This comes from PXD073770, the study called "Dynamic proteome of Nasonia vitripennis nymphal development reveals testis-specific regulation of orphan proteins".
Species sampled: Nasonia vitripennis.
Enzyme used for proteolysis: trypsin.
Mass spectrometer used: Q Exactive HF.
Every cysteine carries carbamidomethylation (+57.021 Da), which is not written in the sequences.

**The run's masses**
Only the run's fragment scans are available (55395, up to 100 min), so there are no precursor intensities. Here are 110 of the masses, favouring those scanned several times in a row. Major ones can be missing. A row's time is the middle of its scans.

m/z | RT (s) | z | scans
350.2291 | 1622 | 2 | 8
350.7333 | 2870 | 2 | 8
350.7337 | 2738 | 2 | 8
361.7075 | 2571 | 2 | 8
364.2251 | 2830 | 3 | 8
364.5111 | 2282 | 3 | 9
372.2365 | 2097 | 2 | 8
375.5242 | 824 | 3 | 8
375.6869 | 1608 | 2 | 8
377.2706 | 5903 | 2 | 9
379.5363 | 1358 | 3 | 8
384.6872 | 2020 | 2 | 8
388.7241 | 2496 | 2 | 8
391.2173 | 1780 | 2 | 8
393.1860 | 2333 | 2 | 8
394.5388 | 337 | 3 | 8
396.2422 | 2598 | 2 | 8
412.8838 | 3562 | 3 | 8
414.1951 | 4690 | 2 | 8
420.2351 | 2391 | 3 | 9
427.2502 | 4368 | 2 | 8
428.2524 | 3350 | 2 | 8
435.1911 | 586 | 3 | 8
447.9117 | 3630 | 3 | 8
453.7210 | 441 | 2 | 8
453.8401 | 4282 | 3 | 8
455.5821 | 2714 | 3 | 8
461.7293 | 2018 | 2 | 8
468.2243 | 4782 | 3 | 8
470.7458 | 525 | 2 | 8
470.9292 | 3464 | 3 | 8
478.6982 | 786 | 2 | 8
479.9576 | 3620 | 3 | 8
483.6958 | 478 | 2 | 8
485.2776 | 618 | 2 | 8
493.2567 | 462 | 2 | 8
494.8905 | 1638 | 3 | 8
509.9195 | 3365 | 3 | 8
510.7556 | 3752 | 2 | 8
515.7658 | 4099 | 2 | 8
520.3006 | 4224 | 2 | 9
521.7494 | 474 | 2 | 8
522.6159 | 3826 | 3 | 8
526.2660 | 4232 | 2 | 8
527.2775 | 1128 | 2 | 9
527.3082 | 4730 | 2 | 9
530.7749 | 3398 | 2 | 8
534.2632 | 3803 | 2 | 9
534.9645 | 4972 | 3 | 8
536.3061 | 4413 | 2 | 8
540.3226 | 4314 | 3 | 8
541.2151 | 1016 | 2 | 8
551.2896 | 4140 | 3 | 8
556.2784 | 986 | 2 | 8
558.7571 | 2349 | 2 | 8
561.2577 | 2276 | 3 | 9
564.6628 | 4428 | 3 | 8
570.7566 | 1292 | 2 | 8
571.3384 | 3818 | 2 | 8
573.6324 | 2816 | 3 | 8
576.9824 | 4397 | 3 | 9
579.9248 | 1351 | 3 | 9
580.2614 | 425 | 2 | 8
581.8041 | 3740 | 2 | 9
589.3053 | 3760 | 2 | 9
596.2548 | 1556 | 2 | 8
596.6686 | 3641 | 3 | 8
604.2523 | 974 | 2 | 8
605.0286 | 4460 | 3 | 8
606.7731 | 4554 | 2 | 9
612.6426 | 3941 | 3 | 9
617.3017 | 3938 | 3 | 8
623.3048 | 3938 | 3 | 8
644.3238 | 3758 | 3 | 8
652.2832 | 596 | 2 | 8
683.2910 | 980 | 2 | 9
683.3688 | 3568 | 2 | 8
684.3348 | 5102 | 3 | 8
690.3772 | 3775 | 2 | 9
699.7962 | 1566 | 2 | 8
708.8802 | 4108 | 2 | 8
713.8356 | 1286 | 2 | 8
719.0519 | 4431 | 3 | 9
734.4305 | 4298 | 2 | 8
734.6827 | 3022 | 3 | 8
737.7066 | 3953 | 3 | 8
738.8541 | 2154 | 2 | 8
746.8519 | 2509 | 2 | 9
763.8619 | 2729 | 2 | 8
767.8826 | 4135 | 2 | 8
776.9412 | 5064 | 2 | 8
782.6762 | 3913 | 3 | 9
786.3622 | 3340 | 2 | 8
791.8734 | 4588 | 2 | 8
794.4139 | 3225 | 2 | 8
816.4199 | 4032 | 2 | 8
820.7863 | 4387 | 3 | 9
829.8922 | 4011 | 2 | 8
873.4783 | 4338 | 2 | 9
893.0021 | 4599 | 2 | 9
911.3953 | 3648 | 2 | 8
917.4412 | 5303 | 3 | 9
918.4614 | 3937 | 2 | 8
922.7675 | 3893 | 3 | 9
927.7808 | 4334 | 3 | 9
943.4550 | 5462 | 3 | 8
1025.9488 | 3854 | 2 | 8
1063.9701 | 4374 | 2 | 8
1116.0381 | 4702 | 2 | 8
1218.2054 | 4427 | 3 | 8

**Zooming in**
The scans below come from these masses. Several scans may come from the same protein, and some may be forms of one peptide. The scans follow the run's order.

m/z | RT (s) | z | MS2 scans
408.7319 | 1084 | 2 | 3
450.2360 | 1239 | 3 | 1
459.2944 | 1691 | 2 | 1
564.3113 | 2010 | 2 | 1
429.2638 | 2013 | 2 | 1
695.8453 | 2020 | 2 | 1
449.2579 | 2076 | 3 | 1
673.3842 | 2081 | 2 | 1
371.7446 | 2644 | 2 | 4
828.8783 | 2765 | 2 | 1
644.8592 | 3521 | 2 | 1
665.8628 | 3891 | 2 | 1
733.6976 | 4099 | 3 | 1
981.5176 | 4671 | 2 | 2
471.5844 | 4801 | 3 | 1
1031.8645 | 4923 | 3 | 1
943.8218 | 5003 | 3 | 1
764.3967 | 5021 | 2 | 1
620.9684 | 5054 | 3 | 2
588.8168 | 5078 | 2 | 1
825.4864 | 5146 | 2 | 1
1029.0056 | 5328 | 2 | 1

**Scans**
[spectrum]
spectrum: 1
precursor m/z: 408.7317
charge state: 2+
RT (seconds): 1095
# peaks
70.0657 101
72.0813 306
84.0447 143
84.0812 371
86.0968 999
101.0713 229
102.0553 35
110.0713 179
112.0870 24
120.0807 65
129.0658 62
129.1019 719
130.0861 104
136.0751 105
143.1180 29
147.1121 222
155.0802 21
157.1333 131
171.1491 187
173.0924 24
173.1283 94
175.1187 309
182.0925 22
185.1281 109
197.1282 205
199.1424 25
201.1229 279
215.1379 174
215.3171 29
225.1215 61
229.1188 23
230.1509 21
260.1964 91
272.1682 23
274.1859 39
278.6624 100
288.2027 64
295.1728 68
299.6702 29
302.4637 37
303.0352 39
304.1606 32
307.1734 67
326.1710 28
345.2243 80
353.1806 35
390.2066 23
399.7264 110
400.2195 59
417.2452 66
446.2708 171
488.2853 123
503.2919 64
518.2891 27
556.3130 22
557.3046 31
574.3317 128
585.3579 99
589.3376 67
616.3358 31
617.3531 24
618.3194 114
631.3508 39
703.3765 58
Peptide: ISQALER
Confidence: 0.95
Source protein: AAA+ ATPase domain-containing protein (A0A7M7H2L1)
Peaks accounted for: E-H2O immonium = 84.0447, L/I immonium = 86.0968, Q immonium = 101.0713, E immonium = 102.0553, R-NH3 immonium = 112.0870, a2 = 173.1283, y1 = 175.1187, b2 = 201.1229, y5-H2O 2+ = 299.6702, y2 = 304.1606, precursor-H2O 2+ = 399.7264, b4 = 400.2195, y3 = 417.2452, y4 = 488.2853, y5 = 616.3358, y6 = 703.3765

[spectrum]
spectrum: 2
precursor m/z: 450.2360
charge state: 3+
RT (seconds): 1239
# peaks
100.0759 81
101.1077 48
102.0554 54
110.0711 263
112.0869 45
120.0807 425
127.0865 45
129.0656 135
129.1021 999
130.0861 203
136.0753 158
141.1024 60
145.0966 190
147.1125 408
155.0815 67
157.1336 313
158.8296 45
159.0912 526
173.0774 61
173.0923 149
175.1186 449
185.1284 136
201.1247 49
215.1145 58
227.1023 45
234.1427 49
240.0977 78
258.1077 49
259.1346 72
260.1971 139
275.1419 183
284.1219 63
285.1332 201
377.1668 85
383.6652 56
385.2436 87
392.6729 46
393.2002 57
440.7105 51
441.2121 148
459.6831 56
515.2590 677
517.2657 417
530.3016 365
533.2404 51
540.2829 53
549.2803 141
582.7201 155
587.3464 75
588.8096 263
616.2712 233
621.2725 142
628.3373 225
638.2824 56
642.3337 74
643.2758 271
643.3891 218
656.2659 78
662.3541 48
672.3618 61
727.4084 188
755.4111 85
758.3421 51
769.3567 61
Peptide: ATPASGHVIPNER
Confidence: 0.90
Source protein: AAA+ ATPase domain-containing protein (A0A7M7H2L1)
Peaks accounted for: E immonium = 102.0554, H immonium = 110.0711, R-NH3 immonium = 112.0869, a2 = 145.0966, b2-H2O = 155.0815, b2 = 173.0923, y1 = 175.1186, y4 = 515.2590, y10 2+ = 540.2829, int(PASGHV) = 549.2803, y11 2+ = 588.8096, y5 = 628.3373, y6 = 727.4084

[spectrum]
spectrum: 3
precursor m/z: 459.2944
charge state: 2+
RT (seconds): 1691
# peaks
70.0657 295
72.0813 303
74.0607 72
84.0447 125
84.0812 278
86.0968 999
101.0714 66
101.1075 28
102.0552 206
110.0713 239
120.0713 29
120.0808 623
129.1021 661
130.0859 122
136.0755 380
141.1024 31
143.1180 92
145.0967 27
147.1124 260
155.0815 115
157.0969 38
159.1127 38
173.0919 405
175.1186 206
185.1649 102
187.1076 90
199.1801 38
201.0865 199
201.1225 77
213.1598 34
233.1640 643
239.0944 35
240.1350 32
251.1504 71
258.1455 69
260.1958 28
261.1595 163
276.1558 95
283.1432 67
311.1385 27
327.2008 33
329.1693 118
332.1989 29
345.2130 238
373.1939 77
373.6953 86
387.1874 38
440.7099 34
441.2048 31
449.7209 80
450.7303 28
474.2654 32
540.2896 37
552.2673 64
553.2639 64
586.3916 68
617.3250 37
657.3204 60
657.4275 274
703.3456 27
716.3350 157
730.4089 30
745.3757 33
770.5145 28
Peptide: FIALKPTK
Confidence: 0.99
Source protein: Aminotransferase class I/classII large domain-containing protein (A0A7M7Q0M7)
Peaks accounted for: P immonium = 70.0657, T immonium = 74.0607, K-NH3 immonium = 84.0812, L/I immonium = 86.0968, K immonium = 101.1075, F immonium = 120.0808, y1-H2O = 129.1021, y1-NH3 = 130.0859, y1 = 147.1124, a2 = 233.1640, b2 = 261.1595, y3-H2O = 327.2008, b3 = 332.1989, y3 = 345.2130, y5 = 586.3916, y6 = 657.4275, y7 = 770.5145

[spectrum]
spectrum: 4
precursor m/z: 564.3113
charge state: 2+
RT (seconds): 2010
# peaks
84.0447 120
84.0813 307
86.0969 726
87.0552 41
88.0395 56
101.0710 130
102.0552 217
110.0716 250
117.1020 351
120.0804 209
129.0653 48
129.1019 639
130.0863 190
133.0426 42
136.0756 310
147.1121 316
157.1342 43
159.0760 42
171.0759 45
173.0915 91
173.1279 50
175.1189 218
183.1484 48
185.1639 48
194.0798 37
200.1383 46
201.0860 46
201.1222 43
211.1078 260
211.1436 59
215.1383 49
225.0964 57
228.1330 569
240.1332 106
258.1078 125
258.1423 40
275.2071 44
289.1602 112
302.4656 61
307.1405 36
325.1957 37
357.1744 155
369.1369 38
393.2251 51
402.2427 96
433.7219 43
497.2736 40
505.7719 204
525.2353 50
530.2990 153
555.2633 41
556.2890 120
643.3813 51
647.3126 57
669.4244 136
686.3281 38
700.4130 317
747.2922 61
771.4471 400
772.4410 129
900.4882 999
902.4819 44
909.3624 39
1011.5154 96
Peptide: VQEAGLQINR
Confidence: 0.99
Source protein: AAA+ ATPase domain-containing protein (A0A7M7H2L1)
Peaks accounted for: E-H2O immonium = 84.0447, L/I immonium = 86.0969, N immonium = 87.0552, Q immonium = 101.0710, E immonium = 102.0552, int(AG) = 129.0653, int(EA-CO) = 173.0915, y1 = 175.1189, a2 = 200.1383, int(EA) = 201.0860, b2-NH3 = 211.1078, b2 = 228.1330, int(QE) = 258.1078, y2 = 289.1602, b3 = 357.1744, y3 = 402.2427, y9-H2O 2+ = 505.7719, y4 = 530.2990, y5 = 643.3813, y6 = 700.4130, y7 = 771.4471, y8 = 900.4882, y9-NH3 = 1011.5154

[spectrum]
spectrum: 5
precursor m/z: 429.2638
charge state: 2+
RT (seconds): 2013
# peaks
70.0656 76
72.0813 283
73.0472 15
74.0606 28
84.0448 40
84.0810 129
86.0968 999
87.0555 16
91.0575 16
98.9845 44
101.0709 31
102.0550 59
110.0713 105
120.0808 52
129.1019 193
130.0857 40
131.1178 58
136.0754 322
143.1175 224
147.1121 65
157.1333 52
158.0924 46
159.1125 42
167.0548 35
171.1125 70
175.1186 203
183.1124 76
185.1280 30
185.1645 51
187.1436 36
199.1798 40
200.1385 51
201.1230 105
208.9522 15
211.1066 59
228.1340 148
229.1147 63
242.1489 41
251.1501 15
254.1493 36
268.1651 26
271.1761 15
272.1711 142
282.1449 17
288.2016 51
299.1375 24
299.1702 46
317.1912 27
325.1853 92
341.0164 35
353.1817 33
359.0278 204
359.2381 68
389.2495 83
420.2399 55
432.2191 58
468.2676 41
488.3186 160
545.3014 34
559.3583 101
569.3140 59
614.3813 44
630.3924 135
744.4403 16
Peptide: LNAAVTIR
Confidence: 0.99
Source protein: ATP-binding cassette sub-family E member 1 (100124231, A0A7M7H9Z0)
Peaks accounted for: V immonium = 72.0813, T immonium = 74.0606, L/I immonium = 86.0968, N immonium = 87.0555, int(AV-CO) = 143.1175, y1-NH3 = 158.0924, int(AV) = 171.1125, y1 = 175.1186, int(VT-H2O) = 183.1124, a2 = 200.1385, int(VT) = 201.1230, b2-NH3 = 211.1066, b2 = 228.1340, int(AAV) = 242.1489, a3 = 271.1761, b3-NH3 = 282.1449, y2 = 288.2016, b3 = 299.1702, b4-NH3 = 353.1817, y3 = 389.2495, y4 = 488.3186, y5 = 559.3583, y6 = 630.3924, y7 = 744.4403

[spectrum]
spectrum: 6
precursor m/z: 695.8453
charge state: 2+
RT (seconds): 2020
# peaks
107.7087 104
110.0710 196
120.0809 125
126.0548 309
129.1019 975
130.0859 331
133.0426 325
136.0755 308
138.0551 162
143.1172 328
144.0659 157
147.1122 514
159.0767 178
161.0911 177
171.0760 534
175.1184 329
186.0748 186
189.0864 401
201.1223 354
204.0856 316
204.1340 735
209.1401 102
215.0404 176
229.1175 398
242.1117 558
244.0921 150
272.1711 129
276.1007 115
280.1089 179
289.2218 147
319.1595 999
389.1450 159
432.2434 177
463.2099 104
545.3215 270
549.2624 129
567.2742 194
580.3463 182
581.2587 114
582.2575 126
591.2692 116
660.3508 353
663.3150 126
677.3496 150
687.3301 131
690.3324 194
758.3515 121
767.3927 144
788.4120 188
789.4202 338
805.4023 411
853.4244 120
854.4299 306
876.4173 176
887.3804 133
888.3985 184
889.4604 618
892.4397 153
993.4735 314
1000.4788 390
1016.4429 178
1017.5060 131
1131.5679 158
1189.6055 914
Peptide: TSANQTQDLIDGK
Confidence: 0.99
Source protein: AAA+ ATPase domain-containing protein (A0A7M7H2L1)
Peaks accounted for: y1-H2O = 129.1019, y1-NH3 = 130.0859, y1 = 147.1122, a2 = 161.0911, b2-H2O = 171.0760, b2 = 189.0864, y2 = 204.1340, b3-H2O = 242.1117, y3 = 319.1595, y4 = 432.2434, y5 = 545.3215, y6 = 660.3508, precursor-NH3 2+ = 687.3301, y7 = 788.4120, y8 = 889.4604, y9-NH3 = 1000.4788, y9 = 1017.5060, y10 = 1131.5679

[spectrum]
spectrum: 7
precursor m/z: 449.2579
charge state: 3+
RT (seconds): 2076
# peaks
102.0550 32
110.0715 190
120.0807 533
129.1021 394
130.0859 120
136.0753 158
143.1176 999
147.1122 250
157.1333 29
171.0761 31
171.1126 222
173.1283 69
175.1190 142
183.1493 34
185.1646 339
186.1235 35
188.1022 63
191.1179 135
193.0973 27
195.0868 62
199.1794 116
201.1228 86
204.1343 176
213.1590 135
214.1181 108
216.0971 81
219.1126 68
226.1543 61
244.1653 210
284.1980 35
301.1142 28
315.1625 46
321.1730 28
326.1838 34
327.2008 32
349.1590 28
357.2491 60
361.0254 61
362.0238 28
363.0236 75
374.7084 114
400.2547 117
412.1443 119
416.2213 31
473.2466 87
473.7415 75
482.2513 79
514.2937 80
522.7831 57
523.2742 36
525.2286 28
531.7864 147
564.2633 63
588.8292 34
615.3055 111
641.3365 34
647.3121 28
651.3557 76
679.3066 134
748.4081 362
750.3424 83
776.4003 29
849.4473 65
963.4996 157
Peptide: GIIVNTPHNPVGK
Confidence: 0.99
Source protein: Aminotransferase class I/classII large domain-containing protein (A0A7M7Q0M7)
Peaks accounted for: H immonium = 110.0715, y1-H2O = 129.1021, y1-NH3 = 130.0859, a2 = 143.1176, y1 = 147.1122, b2 = 171.1126, int(IV-CO) = 185.1646, y2-H2O = 186.1235, int(NT-CO) = 188.1022, y2 = 204.1343, int(IV) = 213.1590, int(VN) = 214.1181, int(NT) = 216.0971, b3 = 284.1980, y6 2+ = 326.1838, int(IVN) = 327.2008, int(PHN) = 349.1590, y7 2+ = 374.7084, y4 = 400.2547, y8-H2O 2+ = 416.2213, y9-H2O 2+ = 473.2466, y9-NH3 2+ = 473.7415, y9 2+ = 482.2513, y5 = 514.2937, y10-H2O 2+ = 522.7831, y10-NH3 2+ = 523.2742, y10 2+ = 531.7864, y6 = 651.3557, y7 = 748.4081, y8 = 849.4473, y9 = 963.4996

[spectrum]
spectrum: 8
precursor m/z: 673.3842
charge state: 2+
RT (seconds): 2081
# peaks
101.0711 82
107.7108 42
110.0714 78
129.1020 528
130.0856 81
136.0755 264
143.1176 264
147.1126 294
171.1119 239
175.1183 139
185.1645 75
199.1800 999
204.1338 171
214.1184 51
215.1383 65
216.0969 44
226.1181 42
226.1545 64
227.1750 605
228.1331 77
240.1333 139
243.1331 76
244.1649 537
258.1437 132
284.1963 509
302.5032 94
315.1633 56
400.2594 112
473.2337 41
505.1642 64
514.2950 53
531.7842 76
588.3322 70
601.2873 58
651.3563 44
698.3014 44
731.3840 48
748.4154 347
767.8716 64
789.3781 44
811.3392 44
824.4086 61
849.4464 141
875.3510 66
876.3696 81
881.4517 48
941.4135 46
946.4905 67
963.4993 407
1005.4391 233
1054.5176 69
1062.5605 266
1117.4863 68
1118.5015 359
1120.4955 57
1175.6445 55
Same neutral mass as scan 7, in a different charge state and at about the same time. Recurring here: scan 7's y2, y4, y5, y6, y7, y8, y9 and y10 2+.
Peptide: GIIVNTPHNPVGK
Confidence: 0.99
Source protein: Aminotransferase class I/classII large domain-containing protein (A0A7M7Q0M7)
Peaks accounted for: H immonium = 110.0714, y1-H2O = 129.1020, y1-NH3 = 130.0856, a2 = 143.1176, y1 = 147.1126, b2 = 171.1119, y2 = 204.1338, b3 = 284.1963, int(VNT) = 315.1633, y4 = 400.2594, y5 = 514.2950, y10 2+ = 531.7842, y11 2+ = 588.3322, y6 = 651.3563, y7-NH3 = 731.3840, y7 = 748.4154, y8 = 849.4464, y9-NH3 = 946.4905, y9 = 963.4993, y10 = 1062.5605, y11 = 1175.6445

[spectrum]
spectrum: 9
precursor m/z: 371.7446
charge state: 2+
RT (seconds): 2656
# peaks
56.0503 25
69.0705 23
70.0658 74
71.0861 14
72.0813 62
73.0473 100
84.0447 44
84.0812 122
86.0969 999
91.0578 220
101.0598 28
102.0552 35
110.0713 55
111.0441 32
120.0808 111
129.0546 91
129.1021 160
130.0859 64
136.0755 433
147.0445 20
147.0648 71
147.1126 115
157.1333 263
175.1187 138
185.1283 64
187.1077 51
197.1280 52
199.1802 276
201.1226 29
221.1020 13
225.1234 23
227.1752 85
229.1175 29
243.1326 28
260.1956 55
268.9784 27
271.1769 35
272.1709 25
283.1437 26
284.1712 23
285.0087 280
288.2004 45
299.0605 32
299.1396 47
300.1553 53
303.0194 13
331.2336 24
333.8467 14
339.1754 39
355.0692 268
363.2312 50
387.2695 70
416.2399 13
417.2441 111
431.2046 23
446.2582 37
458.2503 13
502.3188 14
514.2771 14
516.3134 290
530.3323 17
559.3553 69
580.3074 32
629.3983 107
Peptide: LINAIAK
Confidence: 0.35
Source protein: Aminotransferase class I/classII large domain-containing protein (A0A7M7Q0M7), if the peptide is right
Peaks accounted for: K-NH3 immonium = 84.0812, L/I immonium = 86.0969, y1-H2O = 129.1021, y1-NH3 = 130.0859, y1 = 147.1126, a2 = 199.1802, y2-NH3 = 201.1226, b2 = 227.1752, y3 = 331.2336, precursor-NH3 2+ = 363.2312, y5 = 516.3134, y6 = 629.3983

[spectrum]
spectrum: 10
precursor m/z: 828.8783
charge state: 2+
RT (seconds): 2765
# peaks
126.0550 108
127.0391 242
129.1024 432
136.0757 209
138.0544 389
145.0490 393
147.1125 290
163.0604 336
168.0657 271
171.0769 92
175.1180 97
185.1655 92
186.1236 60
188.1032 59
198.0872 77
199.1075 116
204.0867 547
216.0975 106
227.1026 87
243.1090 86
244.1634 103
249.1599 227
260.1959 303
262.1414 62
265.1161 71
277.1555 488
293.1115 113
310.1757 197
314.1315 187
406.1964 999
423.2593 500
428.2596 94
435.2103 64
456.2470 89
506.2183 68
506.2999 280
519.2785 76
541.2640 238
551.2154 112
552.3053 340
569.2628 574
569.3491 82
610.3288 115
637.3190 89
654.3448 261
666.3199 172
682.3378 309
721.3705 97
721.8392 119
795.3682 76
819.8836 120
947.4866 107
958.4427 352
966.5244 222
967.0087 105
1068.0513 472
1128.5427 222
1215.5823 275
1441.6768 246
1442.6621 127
Peptide: QSPESGIYECPVYK
Confidence: 0.90
Source protein: AAA+ ATPase domain-containing protein (A0A7M7H2L1)
Peaks accounted for: y1-H2O = 129.1024, Y immonium = 136.0757, y1 = 147.1125, a2 = 188.1032, b2-H2O = 198.0872, b2 = 216.0975, y2 = 310.1757, int(IYE) = 406.1964, y4 = 506.2999, y5 = 666.3199, y6 = 795.3682, precursor-H2O 2+ = 819.8836, y7 = 958.4427, y9 = 1128.5427, y10 = 1215.5823, y12 = 1441.6768

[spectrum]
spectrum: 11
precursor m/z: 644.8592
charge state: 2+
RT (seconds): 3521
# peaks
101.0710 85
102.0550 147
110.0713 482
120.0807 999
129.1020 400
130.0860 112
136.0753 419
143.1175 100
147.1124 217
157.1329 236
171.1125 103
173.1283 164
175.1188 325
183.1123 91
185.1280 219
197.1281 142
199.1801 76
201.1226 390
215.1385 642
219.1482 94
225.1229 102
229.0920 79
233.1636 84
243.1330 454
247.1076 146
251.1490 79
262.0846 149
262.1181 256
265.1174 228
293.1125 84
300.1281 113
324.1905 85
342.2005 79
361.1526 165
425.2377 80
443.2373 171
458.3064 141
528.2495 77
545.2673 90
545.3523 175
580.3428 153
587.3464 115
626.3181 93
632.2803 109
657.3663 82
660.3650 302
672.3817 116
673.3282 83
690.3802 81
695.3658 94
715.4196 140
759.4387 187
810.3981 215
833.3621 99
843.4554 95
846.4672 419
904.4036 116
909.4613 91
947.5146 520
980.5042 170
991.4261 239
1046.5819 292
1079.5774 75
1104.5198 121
Peptide: EIVTSVDSGLIR
Confidence: 0.99
Source protein: AAA+ ATPase domain-containing protein (A0A7M7H2L1)
Peaks accounted for: a1 = 102.0550, y1 = 175.1188, a2 = 215.1385, b2-H2O = 225.1229, b2 = 243.1330, b3-H2O = 324.1905, b3 = 342.2005, b4-H2O = 425.2377, y4 = 458.3064, y11 2+ = 580.3428, y6 = 660.3650, y7 = 759.4387, y8 = 846.4672, y9 = 947.5146, y10 = 1046.5819
Looks chimeric with: AILSACSTYFR/2 at m/z 644.82, with b2 = 185.1280, y5 = 673.3282, y6 = 833.3621, y8 = 991.4261, y9 = 1104.5198

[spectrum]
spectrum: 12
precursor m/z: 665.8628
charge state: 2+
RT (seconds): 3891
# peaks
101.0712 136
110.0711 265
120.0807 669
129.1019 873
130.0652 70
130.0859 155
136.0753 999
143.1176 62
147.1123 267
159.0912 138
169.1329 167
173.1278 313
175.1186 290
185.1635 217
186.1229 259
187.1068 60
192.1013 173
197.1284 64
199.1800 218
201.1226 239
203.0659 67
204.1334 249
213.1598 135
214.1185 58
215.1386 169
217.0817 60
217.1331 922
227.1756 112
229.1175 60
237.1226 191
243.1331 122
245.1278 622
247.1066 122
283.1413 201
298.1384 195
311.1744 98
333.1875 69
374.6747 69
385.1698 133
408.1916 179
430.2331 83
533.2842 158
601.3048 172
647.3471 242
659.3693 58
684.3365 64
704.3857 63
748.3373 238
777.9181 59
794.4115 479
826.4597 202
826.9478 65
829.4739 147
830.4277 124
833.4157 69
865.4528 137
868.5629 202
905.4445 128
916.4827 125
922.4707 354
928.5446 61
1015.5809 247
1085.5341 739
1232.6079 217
Peptide: DSLSVENAVLVGK
Confidence: 0.90
Source protein: AAA+ ATPase domain-containing protein (A0A7M7H2L1)
Peaks accounted for: y1-H2O = 129.1019, y1-NH3 = 130.0859, y1 = 147.1123, y2-H2O = 186.1229, y2-NH3 = 187.1068, b2 = 203.0659, y2 = 204.1334, b3-H2O = 298.1384, b4-H2O = 385.1698, y8 = 829.4739, y9 = 928.5446, y10 = 1015.5809

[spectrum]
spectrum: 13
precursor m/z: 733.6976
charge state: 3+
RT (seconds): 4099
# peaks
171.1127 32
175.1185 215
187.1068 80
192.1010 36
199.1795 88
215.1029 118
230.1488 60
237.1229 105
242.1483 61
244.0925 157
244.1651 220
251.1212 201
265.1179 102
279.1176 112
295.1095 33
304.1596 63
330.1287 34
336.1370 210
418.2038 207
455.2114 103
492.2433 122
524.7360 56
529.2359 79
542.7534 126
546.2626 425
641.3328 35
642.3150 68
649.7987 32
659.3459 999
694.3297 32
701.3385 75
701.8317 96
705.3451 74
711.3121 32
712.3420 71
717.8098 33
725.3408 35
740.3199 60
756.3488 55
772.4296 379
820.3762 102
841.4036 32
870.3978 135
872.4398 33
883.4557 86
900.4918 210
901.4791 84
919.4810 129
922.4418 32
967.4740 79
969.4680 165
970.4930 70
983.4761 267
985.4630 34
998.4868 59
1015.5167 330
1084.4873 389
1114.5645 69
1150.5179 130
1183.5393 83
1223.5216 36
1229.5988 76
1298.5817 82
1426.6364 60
Peptide: not identified

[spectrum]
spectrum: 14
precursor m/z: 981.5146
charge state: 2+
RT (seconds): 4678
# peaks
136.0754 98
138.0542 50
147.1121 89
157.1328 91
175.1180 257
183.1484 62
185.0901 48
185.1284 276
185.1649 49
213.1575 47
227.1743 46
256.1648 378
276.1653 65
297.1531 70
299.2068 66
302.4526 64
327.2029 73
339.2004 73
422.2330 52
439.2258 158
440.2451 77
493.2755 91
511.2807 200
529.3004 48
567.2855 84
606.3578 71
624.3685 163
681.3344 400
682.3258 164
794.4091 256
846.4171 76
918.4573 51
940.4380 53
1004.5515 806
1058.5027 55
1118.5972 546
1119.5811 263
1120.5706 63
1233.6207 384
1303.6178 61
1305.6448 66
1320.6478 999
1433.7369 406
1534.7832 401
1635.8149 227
Peptide: ALAATTLSDNPLLNQYTR
Confidence: 0.99
Source protein: Aminotransferase class I/classII large domain-containing protein (A0A7M7Q0M7)
Peaks accounted for: Y immonium = 136.0754, a2 = 157.1328, y1 = 175.1180, b2 = 185.1284, int(LL) = 227.1743, b3 = 256.1648, y2 = 276.1653, a4 = 299.2068, b4 = 327.2029, y3 = 439.2258, b6-H2O = 511.2807, b6 = 529.3004, y4 = 567.2855, b7-H2O = 624.3685, y5 = 681.3344, y6 = 794.4091, y8 = 1004.5515, y9 = 1118.5972, y10 = 1233.6207, y11-NH3 = 1303.6178, y11 = 1320.6478, y12 = 1433.7369, y13 = 1534.7832, y14 = 1635.8149

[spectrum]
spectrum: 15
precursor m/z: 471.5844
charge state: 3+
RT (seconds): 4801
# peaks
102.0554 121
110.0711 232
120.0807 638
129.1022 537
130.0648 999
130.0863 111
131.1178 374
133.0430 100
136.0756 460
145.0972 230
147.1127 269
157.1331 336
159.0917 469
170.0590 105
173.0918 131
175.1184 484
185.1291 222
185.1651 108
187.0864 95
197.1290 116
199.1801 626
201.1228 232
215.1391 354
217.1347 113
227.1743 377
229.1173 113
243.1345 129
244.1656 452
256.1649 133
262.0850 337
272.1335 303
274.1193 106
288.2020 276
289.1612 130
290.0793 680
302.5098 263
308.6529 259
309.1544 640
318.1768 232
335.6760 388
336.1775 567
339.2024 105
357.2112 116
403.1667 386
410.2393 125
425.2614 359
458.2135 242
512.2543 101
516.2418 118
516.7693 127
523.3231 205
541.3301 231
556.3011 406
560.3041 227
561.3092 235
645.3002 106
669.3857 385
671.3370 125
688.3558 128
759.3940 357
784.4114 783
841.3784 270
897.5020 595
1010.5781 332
Peptide: ICELLDLMHIR
Confidence: 0.99
Source protein: ATP-binding cassette sub-family E member 1 (100124231, A0A7M7H9Z0)
Peaks accounted for: E immonium = 102.0554, H immonium = 110.0711, C(cam) immonium = 133.0430, y1 = 175.1184, b2 = 274.1193, y2 = 288.2020, b3 = 403.1667, y3 = 425.2614, b4 = 516.2418, y4 = 556.3011, y9-H2O 2+ = 561.3092, y5 = 669.3857, y6 = 784.4114, y7 = 897.5020, y8 = 1010.5781

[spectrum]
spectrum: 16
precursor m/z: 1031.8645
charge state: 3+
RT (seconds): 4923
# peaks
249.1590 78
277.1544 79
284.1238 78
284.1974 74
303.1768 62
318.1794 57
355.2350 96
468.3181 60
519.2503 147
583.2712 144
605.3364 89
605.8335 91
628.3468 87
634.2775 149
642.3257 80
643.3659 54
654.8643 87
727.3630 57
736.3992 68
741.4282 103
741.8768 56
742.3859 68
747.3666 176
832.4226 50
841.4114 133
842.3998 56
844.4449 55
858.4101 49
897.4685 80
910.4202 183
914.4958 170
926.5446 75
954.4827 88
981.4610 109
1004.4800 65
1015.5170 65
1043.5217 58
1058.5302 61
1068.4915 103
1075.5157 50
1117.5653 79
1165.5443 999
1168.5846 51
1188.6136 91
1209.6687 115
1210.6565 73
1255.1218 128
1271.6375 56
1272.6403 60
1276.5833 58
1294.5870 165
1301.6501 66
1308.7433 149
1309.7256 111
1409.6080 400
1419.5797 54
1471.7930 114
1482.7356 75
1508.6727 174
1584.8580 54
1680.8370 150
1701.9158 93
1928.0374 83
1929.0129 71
Peptide: VALALCLGKPADVYLVDEPSAYLDSEQR with an M+1 precursor
Confidence: 0.99
Source protein: ATP-binding cassette sub-family E member 1 (100124231, A0A7M7H9Z0)
Peaks accounted for: int(YL-CO) = 249.1590, int(YL) = 277.1544, int(PAD) = 284.1238, b3 = 284.1974, y2 = 303.1768, b4 = 355.2350, b5 = 468.3181, y4 = 519.2503, y10 2+ = 583.2712, b12 2+ = 605.3364, b12 2+ isotope = 605.8335, b6 = 628.3468, y5 = 634.2775, b13 2+ = 654.8643, b14 2+ = 736.3992, b7 = 741.4282, y6 = 747.3666, y7 = 910.4202, b9 = 926.5446, y8 = 981.4610, y9 = 1068.4915, y19-NH3 2+ = 1075.5157, y10 = 1165.5443, b12 = 1209.6687, y11-H2O = 1276.5833, y11 = 1294.5870, b13 = 1308.7433, y12 = 1409.6080, b14 = 1471.7930, y13 = 1508.6727, b15 = 1584.8580, b18 = 1928.0374

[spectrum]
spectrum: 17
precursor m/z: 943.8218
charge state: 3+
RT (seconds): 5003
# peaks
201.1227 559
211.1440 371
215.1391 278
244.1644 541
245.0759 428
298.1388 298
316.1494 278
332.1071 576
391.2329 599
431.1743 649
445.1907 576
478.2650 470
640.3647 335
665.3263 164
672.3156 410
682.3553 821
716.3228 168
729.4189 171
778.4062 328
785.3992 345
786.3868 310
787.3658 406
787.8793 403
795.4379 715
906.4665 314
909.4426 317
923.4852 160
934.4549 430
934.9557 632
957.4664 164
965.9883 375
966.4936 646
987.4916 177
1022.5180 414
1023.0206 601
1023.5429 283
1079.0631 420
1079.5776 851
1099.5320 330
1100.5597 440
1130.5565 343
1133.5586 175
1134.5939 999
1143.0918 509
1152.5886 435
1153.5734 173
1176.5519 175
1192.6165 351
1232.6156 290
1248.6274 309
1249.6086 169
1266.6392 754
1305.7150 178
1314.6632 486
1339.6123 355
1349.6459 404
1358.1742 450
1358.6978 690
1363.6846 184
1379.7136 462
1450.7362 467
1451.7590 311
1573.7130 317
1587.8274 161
Peptide: ISDEVQLLLDDHAINTQQIGFSPFK with an M+1 precursor
Confidence: 0.99
Source protein: AAA+ ATPase domain-containing protein (A0A7M7H2L1)
Peaks accounted for: b2 = 201.1227, int(DE) = 245.0759, b3-H2O = 298.1388, b3 = 316.1494, int(SDE) = 332.1071, y3 = 391.2329, int(SDEV) = 431.1743, b4 = 445.1907, y4 = 478.2650, y6-NH3 = 665.3263, b6 = 672.3156, y6 = 682.3553, y7-NH3 = 778.4062, b7 = 785.3992, y7 = 795.4379, y8-NH3 = 906.4665, y16 2+ = 909.4426, y8 = 923.4852, y17-NH3 2+ = 957.4664, y17 2+ = 965.9883, y17 2+ isotope = 966.4936, y18 2+ = 1022.5180, y18 2+ isotope = 1023.0206, y19 2+ = 1079.0631, y10-H2O = 1134.5939, y20 2+ = 1143.0918, y10 = 1152.5886, y21 2+ = 1192.6165, y11-H2O = 1248.6274, y11-NH3 = 1249.6086, y11 = 1266.6392, y23 2+ = 1314.6632, y24-NH3 2+ = 1349.6459, y24 2+ = 1358.1742, y12 = 1379.7136, y13 = 1450.7362, y14 = 1587.8274

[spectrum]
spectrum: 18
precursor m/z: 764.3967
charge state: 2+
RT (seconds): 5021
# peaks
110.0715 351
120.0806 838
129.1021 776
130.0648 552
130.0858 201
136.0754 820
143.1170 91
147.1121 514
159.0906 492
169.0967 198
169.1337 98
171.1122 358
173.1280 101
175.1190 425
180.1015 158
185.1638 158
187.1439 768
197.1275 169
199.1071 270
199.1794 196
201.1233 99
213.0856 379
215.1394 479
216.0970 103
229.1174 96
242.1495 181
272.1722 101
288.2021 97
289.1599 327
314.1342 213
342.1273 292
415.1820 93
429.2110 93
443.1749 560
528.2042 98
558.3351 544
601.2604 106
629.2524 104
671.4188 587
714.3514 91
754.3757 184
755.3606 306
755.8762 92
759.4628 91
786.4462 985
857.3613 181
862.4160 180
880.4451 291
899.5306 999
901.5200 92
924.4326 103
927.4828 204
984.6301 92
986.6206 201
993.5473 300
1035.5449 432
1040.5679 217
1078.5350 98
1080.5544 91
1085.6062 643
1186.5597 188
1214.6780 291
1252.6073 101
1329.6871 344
Peptide: TPDEWLDLGLVGGR
Confidence: 0.99
Source protein: AAA+ ATPase domain-containing protein (A0A7M7H2L1)
Peaks accounted for: W immonium = 159.0906, a2 = 171.1122, y1 = 175.1190, b2 = 199.1071, y3 = 289.1599, b3 = 314.1342, int(PDE) = 342.1273, a4 = 415.1820, int(EWL) = 429.2110, b4 = 443.1749, int(PDEW) = 528.2042, y6 = 558.3351, a5 = 601.2604, b5 = 629.2524, y7 = 671.4188, precursor-NH3 2+ = 755.8762, y8 = 786.4462, b7 = 857.3613, y9 = 899.5306, y10 = 1085.6062, y12 = 1329.6871

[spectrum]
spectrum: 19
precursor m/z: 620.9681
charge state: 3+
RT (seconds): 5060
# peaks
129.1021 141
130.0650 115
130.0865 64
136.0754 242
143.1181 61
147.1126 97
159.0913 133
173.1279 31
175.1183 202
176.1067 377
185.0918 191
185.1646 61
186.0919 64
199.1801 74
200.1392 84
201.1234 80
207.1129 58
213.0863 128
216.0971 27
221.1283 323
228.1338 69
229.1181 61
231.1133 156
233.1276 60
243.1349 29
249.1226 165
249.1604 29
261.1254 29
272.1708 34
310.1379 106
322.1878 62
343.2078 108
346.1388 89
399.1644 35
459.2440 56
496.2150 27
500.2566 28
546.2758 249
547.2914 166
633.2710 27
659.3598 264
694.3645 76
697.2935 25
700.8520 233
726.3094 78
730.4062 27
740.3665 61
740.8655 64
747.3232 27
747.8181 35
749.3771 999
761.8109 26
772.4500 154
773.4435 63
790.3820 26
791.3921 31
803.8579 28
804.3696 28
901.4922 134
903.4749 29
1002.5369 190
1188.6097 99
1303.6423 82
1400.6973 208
Peptide: FTDPPDWTEILSHFR
Confidence: 0.99
Source protein: ATP-binding cassette sub-family E member 1 (100124231, A0A7M7H9Z0)
Peaks accounted for: W immonium = 159.0913, int(LS-CO) = 173.1279, y1 = 175.1183, int(DP-CO) = 185.0918, int(LS) = 201.1234, int(DP) = 213.0863, a2 = 221.1283, b2-H2O = 231.1133, int(EI) = 243.1349, b2 = 249.1226, int(DPP) = 310.1379, y2 = 322.1878, b3-H2O = 346.1388, int(PDW) = 399.1644, y3 = 459.2440, int(PPDW) = 496.2150, y4 = 546.2758, y5 = 659.3598, y11 2+ = 700.8520, int(PPDWTE) = 726.3094, y12-H2O 2+ = 740.3665, y12-NH3 2+ = 740.8655, y12 2+ = 749.3771, y6 = 772.4500, y7 = 901.4922, y8 = 1002.5369, y9 = 1188.6097, y10 = 1303.6423, y11 = 1400.6973

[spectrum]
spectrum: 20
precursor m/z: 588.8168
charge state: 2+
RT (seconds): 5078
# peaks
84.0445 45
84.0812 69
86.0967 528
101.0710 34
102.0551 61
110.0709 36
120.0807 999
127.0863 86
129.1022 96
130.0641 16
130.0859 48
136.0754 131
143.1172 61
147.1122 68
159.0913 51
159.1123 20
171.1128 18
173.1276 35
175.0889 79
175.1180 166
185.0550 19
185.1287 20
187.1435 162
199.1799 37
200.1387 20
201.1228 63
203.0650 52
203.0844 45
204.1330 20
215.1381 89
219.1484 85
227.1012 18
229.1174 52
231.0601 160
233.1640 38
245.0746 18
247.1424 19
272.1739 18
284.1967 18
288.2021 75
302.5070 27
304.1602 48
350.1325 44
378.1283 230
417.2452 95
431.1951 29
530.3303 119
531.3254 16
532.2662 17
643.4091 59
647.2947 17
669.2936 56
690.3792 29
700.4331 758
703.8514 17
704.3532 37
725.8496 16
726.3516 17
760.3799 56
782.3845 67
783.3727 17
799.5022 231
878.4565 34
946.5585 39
Peptide: DDFVGILLER
Confidence: 0.99
Source protein: Uncharacterized protein (A0A7M7QEU9)
Peaks accounted for: E-H2O immonium = 84.0445, L/I immonium = 86.0967, E immonium = 102.0551, F immonium = 120.0807, int(GI-CO) = 143.1172, int(GI) = 171.1128, y1 = 175.1180, a2 = 203.0650, int(FV-CO) = 219.1484, b2 = 231.0601, int(FV) = 247.1424, int(GIL) = 284.1967, y2 = 304.1602, a3 = 350.1325, b3 = 378.1283, y3 = 417.2452, y4 = 530.3303, y5 = 643.4091, b6 = 647.2947, y6 = 700.4331, b7 = 760.3799, y7 = 799.5022, y8 = 946.5585

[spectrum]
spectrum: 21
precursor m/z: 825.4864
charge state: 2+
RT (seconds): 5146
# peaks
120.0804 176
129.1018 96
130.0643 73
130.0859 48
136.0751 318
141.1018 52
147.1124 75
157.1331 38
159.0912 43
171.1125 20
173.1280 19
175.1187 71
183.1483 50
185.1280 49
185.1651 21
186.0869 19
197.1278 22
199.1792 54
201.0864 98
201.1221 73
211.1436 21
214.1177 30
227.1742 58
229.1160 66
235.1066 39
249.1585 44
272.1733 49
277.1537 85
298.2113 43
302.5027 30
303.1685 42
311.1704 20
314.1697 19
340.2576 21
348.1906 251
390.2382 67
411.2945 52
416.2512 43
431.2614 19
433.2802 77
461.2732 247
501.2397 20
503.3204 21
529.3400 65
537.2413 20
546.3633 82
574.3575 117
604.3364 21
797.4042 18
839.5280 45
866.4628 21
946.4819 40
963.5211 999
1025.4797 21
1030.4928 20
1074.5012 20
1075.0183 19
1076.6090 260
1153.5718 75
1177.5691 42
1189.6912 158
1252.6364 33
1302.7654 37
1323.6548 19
Peptide: LAYLLLPSSLQYLR
Confidence: 0.99
Source protein: AAA+ ATPase domain-containing protein (A0A7M7H2L1)
Peaks accounted for: Y immonium = 136.0751, a2 = 157.1331, int(SL-CO) = 173.1280, y1 = 175.1187, int(LP-CO) = 183.1483, b2 = 185.1280, int(LL-CO) = 199.1792, int(SL) = 201.1221, int(LP) = 211.1436, int(LL) = 227.1742, int(AY) = 235.1066, int(YL-CO) = 249.1585, int(YL) = 277.1537, int(LLL) = 340.2576, b3 = 348.1906, int(YLL) = 390.2382, a4 = 433.2802, b4 = 461.2732, int(YLLL) = 503.3204, a5 = 546.3633, b5 = 574.3575, y7 = 866.4628, y8 = 963.5211, y9 = 1076.6090, y10 = 1189.6912, y11 = 1302.7654

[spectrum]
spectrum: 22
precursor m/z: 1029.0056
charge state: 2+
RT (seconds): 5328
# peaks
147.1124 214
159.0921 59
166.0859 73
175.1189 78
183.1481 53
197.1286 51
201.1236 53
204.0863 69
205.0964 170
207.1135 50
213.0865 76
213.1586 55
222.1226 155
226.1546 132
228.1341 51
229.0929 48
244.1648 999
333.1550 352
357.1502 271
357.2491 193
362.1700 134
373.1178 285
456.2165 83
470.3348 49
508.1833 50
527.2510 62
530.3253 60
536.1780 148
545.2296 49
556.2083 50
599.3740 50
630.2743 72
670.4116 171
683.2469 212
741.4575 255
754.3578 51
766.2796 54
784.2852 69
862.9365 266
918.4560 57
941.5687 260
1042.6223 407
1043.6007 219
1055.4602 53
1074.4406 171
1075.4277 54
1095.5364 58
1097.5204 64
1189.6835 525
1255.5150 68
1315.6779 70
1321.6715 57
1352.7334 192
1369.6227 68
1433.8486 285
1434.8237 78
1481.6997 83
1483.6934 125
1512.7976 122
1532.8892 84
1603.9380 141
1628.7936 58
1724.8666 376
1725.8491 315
Peptide: FGQPDCYFTSLAAELLPK
Confidence: 0.99
Source protein: Aminotransferase class I/classII large domain-containing protein (A0A7M7Q0M7)
Peaks accounted for: y1 = 147.1124, int(SL) = 201.1236, b2 = 205.0964, int(PD) = 213.0865, y2-H2O = 226.1546, y2 = 244.1648, b3 = 333.1550, y3 = 357.2491, int(PDC) = 373.1178, y4 = 470.3348, int(PDCY) = 536.1780, b5 = 545.2296, y5 = 599.3740, y6 = 670.4116, int(PDCYF) = 683.2469, y7 = 741.4575, y15 2+ = 862.9365, y16-NH3 2+ = 918.4560, y9 = 941.5687, y10 = 1042.6223, y11 = 1189.6835, y12 = 1352.7334, y13 = 1512.7976, y15 = 1724.8666

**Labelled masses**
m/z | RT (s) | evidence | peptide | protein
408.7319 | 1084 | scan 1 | ISQALER | AAA+ ATPase domain-containing protein (A0A7M7H2L1)
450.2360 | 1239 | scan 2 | ATPASGHVIPNER | AAA+ ATPase domain-containing protein (A0A7M7H2L1)
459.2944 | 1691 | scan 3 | FIALKPTK | Aminotransferase class I/classII large domain-containing protein (A0A7M7Q0M7)
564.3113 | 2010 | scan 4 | VQEAGLQINR | AAA+ ATPase domain-containing protein (A0A7M7H2L1)
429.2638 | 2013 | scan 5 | LNAAVTIR | ATP-binding cassette sub-family E member 1 (A0A7M7H9Z0)
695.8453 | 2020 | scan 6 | TSANQTQDLIDGK | AAA+ ATPase domain-containing protein (A0A7M7H2L1)
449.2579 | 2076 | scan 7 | GIIVNTPHNPVGK | Aminotransferase class I/classII large domain-containing protein (A0A7M7Q0M7)
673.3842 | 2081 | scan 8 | GIIVNTPHNPVGK | Aminotransferase class I/classII large domain-containing protein (A0A7M7Q0M7)
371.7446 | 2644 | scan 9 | LINAIAK (only a guess) | Aminotransferase class I/classII large domain-containing protein (A0A7M7Q0M7), if the peptide is right
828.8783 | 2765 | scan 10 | QSPESGIYECPVYK | AAA+ ATPase domain-containing protein (A0A7M7H2L1)
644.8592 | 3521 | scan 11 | EIVTSVDSGLIR | AAA+ ATPase domain-containing protein (A0A7M7H2L1)
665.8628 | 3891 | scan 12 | DSLSVENAVLVGK | AAA+ ATPase domain-containing protein (A0A7M7H2L1)
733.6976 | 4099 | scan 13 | unknown | -
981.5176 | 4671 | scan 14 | ALAATTLSDNPLLNQYTR | Aminotransferase class I/classII large domain-containing protein (A0A7M7Q0M7)
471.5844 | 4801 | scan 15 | ICELLDLMHIR | ATP-binding cassette sub-family E member 1 (A0A7M7H9Z0)
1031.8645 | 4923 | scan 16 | VALALCLGKPADVYLVDEPSAYLDSEQR with an M+1 precursor | ATP-binding cassette sub-family E member 1 (A0A7M7H9Z0)
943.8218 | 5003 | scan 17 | ISDEVQLLLDDHAINTQQIGFSPFK with an M+1 precursor | AAA+ ATPase domain-containing protein (A0A7M7H2L1)
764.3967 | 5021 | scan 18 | TPDEWLDLGLVGGR | AAA+ ATPase domain-containing protein (A0A7M7H2L1)
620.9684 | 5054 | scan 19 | FTDPPDWTEILSHFR | ATP-binding cassette sub-family E member 1 (A0A7M7H9Z0)
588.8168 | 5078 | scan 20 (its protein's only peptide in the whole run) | DDFVGILLER | Uncharacterized protein (A0A7M7QEU9) (rests on one peptide)
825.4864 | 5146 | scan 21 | LAYLLLPSSLQYLR | AAA+ ATPase domain-containing protein (A0A7M7H2L1)
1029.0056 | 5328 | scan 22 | FGQPDCYFTSLAAELLPK | Aminotransferase class I/classII large domain-containing protein (A0A7M7Q0M7)

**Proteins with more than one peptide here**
- Scans 1, 2, 4, 6, 10, 11, 12, 17, 18 and 21: 10 peptides of AAA+ ATPase domain-containing protein (A0A7M7H2L1). These scans cover residues 58-70, 154-167, 1038-1062, 1262-1268, 1888-1901, 1906-1917, 2088-2100, 2502-2511, 3030-3042 and 4022-4035 of its 4080 residues.
- Scans 3, 7, 8, 14 and 22: 4 peptides of Aminotransferase class I/classII large domain-containing protein (A0A7M7Q0M7). These scans cover residues 113-130, 206-213, 240-252 and 362-379 of its 484 residues. Scan 9 may belong here too.
- Scans 5, 15, 16 and 19: 4 peptides of ATP-binding cassette sub-family E member 1 (100124231, A0A7M7H9Z0). These scans cover residues 142-156, 208-218, 261-268 and 479-506 of its 608 residues.